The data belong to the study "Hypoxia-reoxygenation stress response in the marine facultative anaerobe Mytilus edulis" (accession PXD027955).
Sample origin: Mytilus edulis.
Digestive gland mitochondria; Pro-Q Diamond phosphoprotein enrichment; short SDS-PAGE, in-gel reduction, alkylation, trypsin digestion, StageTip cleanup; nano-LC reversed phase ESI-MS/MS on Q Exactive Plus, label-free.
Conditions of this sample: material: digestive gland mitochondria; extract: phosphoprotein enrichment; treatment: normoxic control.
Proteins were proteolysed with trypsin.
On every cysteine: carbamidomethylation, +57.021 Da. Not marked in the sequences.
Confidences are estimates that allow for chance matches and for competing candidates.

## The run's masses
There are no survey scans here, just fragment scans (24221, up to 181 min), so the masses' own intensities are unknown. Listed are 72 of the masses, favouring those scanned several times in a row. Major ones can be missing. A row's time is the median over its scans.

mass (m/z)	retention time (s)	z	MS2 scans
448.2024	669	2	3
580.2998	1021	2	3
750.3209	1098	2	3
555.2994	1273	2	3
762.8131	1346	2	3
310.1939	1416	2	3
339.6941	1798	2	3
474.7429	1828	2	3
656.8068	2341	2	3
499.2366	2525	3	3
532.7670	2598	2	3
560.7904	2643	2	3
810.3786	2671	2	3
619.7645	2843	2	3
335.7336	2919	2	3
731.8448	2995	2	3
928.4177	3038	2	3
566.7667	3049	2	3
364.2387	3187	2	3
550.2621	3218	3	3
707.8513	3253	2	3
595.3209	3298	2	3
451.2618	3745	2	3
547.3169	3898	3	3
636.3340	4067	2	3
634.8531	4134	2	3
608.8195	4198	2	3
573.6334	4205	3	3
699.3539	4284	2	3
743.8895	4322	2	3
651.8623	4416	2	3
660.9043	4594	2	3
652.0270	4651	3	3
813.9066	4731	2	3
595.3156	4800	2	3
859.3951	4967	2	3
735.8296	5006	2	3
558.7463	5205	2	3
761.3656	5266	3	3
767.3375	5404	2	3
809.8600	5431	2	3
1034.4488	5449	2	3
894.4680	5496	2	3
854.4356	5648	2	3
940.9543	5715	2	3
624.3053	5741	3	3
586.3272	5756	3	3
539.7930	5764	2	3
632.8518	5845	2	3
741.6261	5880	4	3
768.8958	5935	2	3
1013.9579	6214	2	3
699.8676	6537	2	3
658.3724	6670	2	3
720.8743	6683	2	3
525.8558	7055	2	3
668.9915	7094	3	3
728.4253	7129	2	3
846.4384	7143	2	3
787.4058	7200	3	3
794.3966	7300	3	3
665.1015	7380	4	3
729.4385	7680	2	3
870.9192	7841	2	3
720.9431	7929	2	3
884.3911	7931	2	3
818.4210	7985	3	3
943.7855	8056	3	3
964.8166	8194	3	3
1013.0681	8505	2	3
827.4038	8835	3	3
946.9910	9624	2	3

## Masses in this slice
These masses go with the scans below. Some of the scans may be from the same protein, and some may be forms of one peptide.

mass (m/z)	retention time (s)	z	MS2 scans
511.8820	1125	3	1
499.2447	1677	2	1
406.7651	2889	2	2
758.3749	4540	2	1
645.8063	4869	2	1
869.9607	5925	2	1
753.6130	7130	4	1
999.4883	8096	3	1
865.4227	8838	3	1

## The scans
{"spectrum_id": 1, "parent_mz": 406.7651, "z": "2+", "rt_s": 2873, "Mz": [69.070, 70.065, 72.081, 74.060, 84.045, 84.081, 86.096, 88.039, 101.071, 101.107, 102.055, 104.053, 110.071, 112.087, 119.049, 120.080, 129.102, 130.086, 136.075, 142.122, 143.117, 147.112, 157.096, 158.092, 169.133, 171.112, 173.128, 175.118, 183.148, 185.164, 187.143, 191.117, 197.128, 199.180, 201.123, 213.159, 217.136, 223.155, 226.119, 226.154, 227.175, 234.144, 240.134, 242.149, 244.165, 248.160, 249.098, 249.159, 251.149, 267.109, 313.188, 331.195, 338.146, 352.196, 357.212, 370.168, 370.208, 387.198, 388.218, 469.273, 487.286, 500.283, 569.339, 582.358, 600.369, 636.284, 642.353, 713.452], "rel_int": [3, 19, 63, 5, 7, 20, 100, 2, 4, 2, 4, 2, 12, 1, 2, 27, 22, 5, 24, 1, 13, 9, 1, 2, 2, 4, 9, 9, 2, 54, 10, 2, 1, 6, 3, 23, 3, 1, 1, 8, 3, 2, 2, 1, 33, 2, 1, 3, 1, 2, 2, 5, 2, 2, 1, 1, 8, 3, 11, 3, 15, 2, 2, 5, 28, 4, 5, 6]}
Peak labels: y1 (147.112); y2 (244.165); y3 (331.195); y4 (388.218); y5 (487.286); y6 (600.369); y7 (713.452); b2 (213.159); y1-H2O (129.102); y1-NH3 (130.086); y2-H2O (226.154); y3-H2O (313.188); y4-H2O (370.208); y5-H2O (469.273); y6-H2O (582.358); a2 (185.164); internal VG (157.096); internal LL-CO (199.180); internal LL (227.175); internal LVGS (357.212); P immonium (70.065); V immonium (72.081); K-NH3 immonium (84.081); L/I immonium (86.096); K immonium (101.107)
Call: VLLVGSPK
Estimated probability: 99%
Protein: Integrin alpha-2 domain-containing protein (MEDL_40391, A0A8S3T9D7)

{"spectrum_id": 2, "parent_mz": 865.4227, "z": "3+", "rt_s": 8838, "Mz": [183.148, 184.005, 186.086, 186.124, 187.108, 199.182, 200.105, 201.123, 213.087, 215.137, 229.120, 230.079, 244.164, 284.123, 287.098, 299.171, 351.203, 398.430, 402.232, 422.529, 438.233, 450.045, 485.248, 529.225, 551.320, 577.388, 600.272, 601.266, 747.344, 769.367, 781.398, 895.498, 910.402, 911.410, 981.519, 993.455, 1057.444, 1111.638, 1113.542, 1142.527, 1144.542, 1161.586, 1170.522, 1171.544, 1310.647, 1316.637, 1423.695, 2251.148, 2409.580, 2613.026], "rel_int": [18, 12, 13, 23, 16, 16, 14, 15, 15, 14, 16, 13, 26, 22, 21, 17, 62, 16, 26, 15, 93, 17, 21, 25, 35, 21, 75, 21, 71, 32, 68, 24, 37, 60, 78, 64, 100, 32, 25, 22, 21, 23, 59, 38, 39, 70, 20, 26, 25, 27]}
Peak labels: y3 (351.203); y4 (438.233); y5 (551.320); y7 (781.398); y9 (981.519); y12 (1310.647); b4 (485.248); b5 (600.272); b6 (747.344); b7 (910.402); b8 (1057.444); b8++ (529.225); b9 (1170.522); y2-H2O (186.124); y2-NH3 (187.108); a9 (1142.527); internal SI (201.123); internal IT (215.137); internal LD (229.120); b7 isotope (911.410)
Call: ERAQDFYM(+15.99)ILDDVSITELSFGK picked at isotope +1
Estimated probability: 99%
Protein: PHB2 (MEDL_23661, A0A8S3RSP0)

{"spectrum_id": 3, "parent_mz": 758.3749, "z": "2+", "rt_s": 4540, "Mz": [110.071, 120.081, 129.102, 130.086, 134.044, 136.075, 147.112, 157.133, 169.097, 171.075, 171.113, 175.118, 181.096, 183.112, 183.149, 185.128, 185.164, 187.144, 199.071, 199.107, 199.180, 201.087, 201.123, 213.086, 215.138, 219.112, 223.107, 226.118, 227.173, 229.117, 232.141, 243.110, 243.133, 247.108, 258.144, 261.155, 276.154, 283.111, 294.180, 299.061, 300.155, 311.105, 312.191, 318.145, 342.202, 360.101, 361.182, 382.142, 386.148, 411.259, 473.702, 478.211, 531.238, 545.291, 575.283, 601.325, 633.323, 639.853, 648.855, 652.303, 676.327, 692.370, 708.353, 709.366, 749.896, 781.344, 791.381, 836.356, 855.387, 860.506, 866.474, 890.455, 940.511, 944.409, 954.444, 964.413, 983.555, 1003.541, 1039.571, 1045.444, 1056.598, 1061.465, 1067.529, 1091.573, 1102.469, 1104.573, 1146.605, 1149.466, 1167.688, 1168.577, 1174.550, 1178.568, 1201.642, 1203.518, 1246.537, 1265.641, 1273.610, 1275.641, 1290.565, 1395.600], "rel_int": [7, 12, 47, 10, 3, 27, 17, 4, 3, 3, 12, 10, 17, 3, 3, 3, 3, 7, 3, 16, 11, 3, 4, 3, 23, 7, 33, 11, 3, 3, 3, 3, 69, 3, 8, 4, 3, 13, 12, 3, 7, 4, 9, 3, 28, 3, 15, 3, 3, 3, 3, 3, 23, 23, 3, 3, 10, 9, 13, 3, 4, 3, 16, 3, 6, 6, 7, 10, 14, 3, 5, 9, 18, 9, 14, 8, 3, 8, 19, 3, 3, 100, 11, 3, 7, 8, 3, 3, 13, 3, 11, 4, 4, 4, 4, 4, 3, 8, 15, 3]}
Peak labels: y1 (147.112); y2 (276.154); y5 (545.291); y6 (708.353); y7 (855.387); y9 (1067.529); y10 (1168.577); y11 (1265.641); y11++ (633.323); y1-H2O (129.102); y1-NH3 (130.086); y2-H2O (258.144); y8-CH4SO (890.455); y9-CH4SO (1003.541); y11-CH4SO (1201.642); y11-CH4SO++ (601.325); a2 (223.107); Y immonium (136.075)
Call: SYPTLVM(+15.99)YPTAEK
Estimated probability: 99%
Protein: DNAJC10 (MEDL_47764, A0A8S3TVC8)

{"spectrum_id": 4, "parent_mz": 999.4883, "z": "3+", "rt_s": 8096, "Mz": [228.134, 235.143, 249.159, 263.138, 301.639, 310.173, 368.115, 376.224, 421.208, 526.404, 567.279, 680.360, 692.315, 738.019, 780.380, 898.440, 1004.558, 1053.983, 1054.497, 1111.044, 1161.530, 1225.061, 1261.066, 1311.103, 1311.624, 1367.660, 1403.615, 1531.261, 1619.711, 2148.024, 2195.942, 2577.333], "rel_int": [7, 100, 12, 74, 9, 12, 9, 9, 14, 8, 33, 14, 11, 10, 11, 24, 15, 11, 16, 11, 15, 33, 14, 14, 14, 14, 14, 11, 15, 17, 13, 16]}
Peak labels: y2 (310.173); y4 (567.279); y5 (680.360); y7 (898.440); y13 (1619.711); y17++ (1053.983); y20++ (1225.061); y22++ (1311.103); y23++ (1367.660); b2 (263.138); b3 (376.224); y3-NH3 (421.208); a2 (235.143); internal NL (228.134)
Call: VYLTAN(+0.98)NLM(+15.99)LNITDKDFDSMLEQYK
Estimated probability: 35%
Alternatives: VYLTANN(+0.98)LM(+15.99)LNITDKDFDSMLEQYK, probability 30%; VYLTANNLM(+15.99)LN(+0.98)ITDKDFDSMLEQYK, probability 15%
The doubt is over which residue is modified.
Protein: PHB2 (MEDL_23661, A0A8S3RSP0)

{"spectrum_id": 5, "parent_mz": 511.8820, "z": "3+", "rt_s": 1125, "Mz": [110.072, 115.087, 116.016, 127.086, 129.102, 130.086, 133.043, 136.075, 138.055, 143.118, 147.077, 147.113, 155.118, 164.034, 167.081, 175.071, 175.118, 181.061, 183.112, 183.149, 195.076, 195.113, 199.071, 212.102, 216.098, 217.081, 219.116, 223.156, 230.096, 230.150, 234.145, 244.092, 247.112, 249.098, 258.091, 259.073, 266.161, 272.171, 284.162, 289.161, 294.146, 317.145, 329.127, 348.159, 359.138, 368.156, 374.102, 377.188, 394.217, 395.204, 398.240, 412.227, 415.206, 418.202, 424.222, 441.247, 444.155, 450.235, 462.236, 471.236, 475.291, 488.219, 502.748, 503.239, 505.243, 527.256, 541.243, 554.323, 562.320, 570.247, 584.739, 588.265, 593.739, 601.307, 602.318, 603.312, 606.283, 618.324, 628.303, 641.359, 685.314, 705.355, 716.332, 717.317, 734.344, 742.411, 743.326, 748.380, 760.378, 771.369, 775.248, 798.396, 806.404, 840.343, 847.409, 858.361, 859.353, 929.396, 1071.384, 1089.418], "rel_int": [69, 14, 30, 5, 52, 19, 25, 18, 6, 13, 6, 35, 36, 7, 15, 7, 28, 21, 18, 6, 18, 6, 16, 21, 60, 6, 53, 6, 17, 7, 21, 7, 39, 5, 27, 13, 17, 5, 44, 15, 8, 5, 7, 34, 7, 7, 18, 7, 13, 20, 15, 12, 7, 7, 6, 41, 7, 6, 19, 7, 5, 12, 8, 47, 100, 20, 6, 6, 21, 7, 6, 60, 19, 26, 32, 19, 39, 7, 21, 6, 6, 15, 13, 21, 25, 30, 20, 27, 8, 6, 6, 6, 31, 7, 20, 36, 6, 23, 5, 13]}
Peak labels: y1 (147.113); y3 (412.227); y4 (527.256); y5 (628.303); y6 (743.326); y7 (858.361); y8 (929.396); y9 (1089.418); y10++ (593.739); b2 (247.112); b3 (348.159); y1-H2O (129.102); y1-NH3 (130.086); y2-H2O (266.161); y3-H2O (394.217); y3-NH3 (395.204); y7-H2O (840.343); y10-H2O++ (584.739); b2-CH4SO (183.112); b3-CH4SO (284.162); b5-CH4SO (541.243); a2 (219.116); internal PCA (329.127); internal TPC (359.138); internal PCAD (444.155); H immonium (110.072); C(cam) immonium (133.043)
Call: M(+15.99)VTPCADDTDQHK
Estimated probability: 99%
Protein: Integrin alpha-2 domain-containing protein (MEDL_40391, A0A8S3T9D7)

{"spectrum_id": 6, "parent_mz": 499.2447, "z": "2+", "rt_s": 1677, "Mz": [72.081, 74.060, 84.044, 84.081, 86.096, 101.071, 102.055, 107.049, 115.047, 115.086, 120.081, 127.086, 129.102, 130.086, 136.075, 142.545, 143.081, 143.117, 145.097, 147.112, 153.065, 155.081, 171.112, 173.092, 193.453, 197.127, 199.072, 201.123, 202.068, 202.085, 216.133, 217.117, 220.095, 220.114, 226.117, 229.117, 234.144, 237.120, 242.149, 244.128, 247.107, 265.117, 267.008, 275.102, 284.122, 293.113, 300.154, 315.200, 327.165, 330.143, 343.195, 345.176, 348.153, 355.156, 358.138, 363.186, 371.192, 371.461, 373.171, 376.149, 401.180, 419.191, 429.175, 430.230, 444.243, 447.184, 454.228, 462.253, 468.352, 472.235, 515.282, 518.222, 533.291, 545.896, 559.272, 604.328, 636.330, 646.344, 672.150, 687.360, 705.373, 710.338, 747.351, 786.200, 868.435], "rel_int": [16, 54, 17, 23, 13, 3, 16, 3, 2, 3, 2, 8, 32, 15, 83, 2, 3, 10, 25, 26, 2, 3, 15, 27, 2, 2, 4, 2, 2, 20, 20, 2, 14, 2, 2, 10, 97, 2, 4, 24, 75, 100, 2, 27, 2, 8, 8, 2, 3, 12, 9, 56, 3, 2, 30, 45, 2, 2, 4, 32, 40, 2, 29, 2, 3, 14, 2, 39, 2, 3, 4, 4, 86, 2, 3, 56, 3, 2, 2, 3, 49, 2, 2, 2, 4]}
Peak labels: y1 (147.112); y2 (234.144); y3 (363.186); y4 (462.253); y5 (533.291); y6 (604.328); y7 (705.373); y8 (868.435); b2 (293.113); y1-H2O (129.102); y1-NH3 (130.086); y2-H2O (216.133); y2-NH3 (217.117); y3-H2O (345.176); y4-H2O (444.243); y5-H2O (515.282); y7-H2O (687.360); b2-H2O (275.102); b3-H2O (376.149); b4-H2O (447.184); b5-H2O (518.222); a1 (102.055); a2 (265.117); internal AA-CO (115.086); internal AA (143.081); internal AV-CO (143.117); internal TA-CO (145.097); internal TA-H2O (155.081); internal AV (171.112); internal TA (173.092); internal VE-CO (201.123); internal TAA-H2O (226.117); internal VE (229.117); internal AAV (242.149); internal TAA (244.128); internal AVE (300.154); internal TAAV (343.195); internal AAVE (371.192); V immonium (72.081); T immonium (74.060); E-H2O immonium (84.044); K-NH3 immonium (84.081); Y immonium (136.075)
Call: EYTAAVESK
Estimated probability: 99%
Protein: PHB2 (MEDL_23661, A0A8S3RSP0)

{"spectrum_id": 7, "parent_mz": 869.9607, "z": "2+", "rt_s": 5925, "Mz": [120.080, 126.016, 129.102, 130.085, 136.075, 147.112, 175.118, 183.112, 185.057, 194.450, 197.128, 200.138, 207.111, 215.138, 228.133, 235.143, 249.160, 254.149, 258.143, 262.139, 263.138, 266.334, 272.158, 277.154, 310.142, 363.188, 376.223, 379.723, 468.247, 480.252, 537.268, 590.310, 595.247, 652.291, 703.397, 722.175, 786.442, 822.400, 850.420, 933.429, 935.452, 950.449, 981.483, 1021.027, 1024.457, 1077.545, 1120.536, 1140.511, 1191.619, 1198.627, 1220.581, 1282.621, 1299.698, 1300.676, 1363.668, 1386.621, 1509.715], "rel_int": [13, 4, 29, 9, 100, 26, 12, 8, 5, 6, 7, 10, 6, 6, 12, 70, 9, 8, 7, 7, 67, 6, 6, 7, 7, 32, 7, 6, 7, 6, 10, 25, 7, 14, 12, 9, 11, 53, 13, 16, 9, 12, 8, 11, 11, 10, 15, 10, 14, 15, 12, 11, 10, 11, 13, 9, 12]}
Peak labels: y1 (147.112); y2 (262.139); y3 (363.188); y5 (590.310); y6 (703.397); y7 (850.420); y9 (1077.545); y10 (1191.619); y12 (1363.668); b2 (263.138); b3 (376.223); y1-H2O (129.102); y1-NH3 (130.085); a2 (235.143); internal LT-H2O (197.128); internal NL-CO (200.138); internal LT (215.138); internal NL (228.133); internal YL-CO (249.160); internal YL (277.154); Y immonium (136.075)
Call: VYLTANNLM(+15.99)LNITDK
Estimated probability: 90%
Protein: PHB2 (MEDL_23661, A0A8S3RSP0)

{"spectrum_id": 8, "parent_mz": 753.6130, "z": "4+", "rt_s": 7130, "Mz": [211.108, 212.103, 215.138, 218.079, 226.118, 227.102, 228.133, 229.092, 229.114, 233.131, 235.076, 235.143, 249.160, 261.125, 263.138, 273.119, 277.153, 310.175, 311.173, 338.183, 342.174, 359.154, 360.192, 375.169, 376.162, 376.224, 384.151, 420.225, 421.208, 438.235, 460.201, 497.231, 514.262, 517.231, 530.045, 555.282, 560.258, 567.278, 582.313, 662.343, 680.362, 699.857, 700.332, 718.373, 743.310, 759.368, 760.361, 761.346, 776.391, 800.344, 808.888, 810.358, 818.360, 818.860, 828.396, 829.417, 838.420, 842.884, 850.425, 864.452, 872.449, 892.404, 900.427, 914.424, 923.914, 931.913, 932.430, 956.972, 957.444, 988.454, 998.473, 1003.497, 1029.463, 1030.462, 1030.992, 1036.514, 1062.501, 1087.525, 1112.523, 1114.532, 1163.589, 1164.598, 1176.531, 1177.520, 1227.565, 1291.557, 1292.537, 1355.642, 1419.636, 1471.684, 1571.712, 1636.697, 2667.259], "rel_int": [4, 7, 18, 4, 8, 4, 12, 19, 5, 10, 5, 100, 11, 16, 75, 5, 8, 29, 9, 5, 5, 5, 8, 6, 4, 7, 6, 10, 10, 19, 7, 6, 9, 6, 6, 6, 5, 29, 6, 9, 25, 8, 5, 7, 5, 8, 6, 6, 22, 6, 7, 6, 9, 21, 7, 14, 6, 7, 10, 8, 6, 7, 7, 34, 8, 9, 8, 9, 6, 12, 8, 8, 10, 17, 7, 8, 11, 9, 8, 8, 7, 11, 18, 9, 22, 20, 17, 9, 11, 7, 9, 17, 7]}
Against scan 7, this peptide measures about 1272.52 Da heavier. Shared peaks include that scan's b2 and b3. Shifted by that mass: that scan's y1 to 1419.636 (y11 here).
Peak labels: y2 (310.175); y3 (438.235); y4 (567.278); y5 (680.362); y7 (914.424); y8 (1029.463); y9 (1176.531); y10 (1291.557); y11 (1419.636); y13++ (818.360); y15++ (931.913); y16++ (988.454); b2 (263.138); b3 (376.224); b6 (662.343); b7 (776.391); b9 (1036.514); y3-H2O (420.225); y3-NH3 (421.208); y3-NH3++ (211.108); y6-NH3 (810.358); y7-CH4SO (850.425); y9-CH4SO (1112.523); y11-CH4SO (1355.642); y13-CH4SO (1571.712); b7-NH3 (759.368); b8-NH3 (872.449); a2 (235.143); internal LT (215.138); internal NL (228.133); internal NN (229.092); internal LM(+15.99)-CO (233.131); internal SM(+15.99) (235.076); internal YL-CO (249.160); internal LM(+15.99) (261.125); internal YL (277.153); internal NNL (342.174); internal DKD (359.154); internal NLM(+15.99) (375.169); internal TDKD (460.201)
Call: VYLTANNLM(+15.99)LNITDKDFDSM(+15.99)LEQYK
Estimated probability: 99%
Protein: PHB2 (MEDL_23661, A0A8S3RSP0)

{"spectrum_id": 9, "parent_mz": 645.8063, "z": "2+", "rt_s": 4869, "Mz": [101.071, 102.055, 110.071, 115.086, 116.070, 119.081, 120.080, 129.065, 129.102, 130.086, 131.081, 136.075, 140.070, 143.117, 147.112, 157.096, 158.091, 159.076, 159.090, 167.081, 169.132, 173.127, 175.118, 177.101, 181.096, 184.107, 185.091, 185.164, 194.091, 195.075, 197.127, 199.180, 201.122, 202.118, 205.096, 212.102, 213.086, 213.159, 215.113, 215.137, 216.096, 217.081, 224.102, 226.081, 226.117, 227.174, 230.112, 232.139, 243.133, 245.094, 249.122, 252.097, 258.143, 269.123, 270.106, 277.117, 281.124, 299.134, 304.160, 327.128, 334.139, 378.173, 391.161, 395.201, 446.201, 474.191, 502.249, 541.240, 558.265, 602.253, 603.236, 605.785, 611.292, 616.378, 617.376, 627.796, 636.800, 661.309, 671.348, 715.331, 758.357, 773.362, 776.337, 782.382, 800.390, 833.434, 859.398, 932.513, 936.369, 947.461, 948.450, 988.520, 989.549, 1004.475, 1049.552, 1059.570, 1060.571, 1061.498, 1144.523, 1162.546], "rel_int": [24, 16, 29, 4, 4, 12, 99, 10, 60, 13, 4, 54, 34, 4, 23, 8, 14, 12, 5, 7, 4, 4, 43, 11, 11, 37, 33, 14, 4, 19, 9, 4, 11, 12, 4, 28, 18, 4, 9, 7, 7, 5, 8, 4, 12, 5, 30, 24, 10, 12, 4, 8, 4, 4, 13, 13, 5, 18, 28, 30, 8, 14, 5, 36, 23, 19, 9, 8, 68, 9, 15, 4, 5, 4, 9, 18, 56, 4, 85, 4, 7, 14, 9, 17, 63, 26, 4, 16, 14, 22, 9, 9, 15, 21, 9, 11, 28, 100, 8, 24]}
Peak labels: y1 (175.118); y2 (232.139); y3 (395.201); y4 (558.265); y5 (671.348); y6 (800.390); y7 (947.461); y8 (1004.475); y9 (1061.498); y10 (1162.546); b2 (230.112); y1-NH3 (158.091); y2-NH3 (215.113); y3-NH3 (378.173); y4-NH3 (541.240); y6-H2O (782.382); b2-H2O (212.102); b2-NH3 (213.086); b3-H2O (269.123); b3-NH3 (270.106); b4-NH3 (327.128); b5-NH3 (474.191); b6-H2O (602.253); b6-NH3 (603.236); b7-H2O (715.331); a1 (101.071); a2 (202.118); precursor-H2O++ (636.800); internal TG-CO (131.081); internal TG (159.076); internal GF-CO (177.101); internal GF (205.096); internal EL-CO (215.137); internal TGG (216.096); internal EL (243.133); internal FE-CO (249.122); internal FE (277.117); internal GFE (334.139); internal GGFE (391.161); E immonium (102.055); F immonium (120.080); Y immonium (136.075)
Call: QTGGFELYYGR
Estimated probability: 99%
Protein: DNAJC10 (MEDL_47764, A0A8S3TVC8)

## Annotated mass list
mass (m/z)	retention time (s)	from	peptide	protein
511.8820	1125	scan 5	M(+15.99)VTPCADDTDQHK	Integrin alpha-2 domain-containing protein (A0A8S3T9D7)
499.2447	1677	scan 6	EYTAAVESK	PHB2 (A0A8S3RSP0)
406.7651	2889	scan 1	VLLVGSPK	Integrin alpha-2 domain-containing protein (A0A8S3T9D7)
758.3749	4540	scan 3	SYPTLVM(+15.99)YPTAEK	DNAJC10 (A0A8S3TVC8)
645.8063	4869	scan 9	QTGGFELYYGR	DNAJC10 (A0A8S3TVC8)
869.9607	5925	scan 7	VYLTANNLM(+15.99)LNITDK	PHB2 (A0A8S3RSP0)
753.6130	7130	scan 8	VYLTANNLM(+15.99)LNITDKDFDSM(+15.99)LEQYK	PHB2 (A0A8S3RSP0)
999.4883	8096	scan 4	VYLTAN(+0.98)NLM(+15.99)LNITDKDFDSMLEQYK (site uncertain)	PHB2 (A0A8S3RSP0)
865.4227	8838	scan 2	ERAQDFYM(+15.99)ILDDVSITELSFGK picked at isotope +1	PHB2 (A0A8S3RSP0)

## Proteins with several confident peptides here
- Scans 1 and 5: 2 peptides of Integrin alpha-2 domain-containing protein (MEDL_40391, A0A8S3T9D7). These scans cover residues 60-67 and 159-171 of its 1104 residues.
- Scans 2, 4, 6, 7 and 8: 4 peptides of PHB2 (MEDL_23661, A0A8S3RSP0). These scans cover residues 167-197 and 340-364 of its 367 residues.
- Scans 3 and 9: 2 peptides of DNAJC10 (MEDL_47764, A0A8S3TVC8). These scans cover residues 680-692 and 894-904 of its 1137 residues.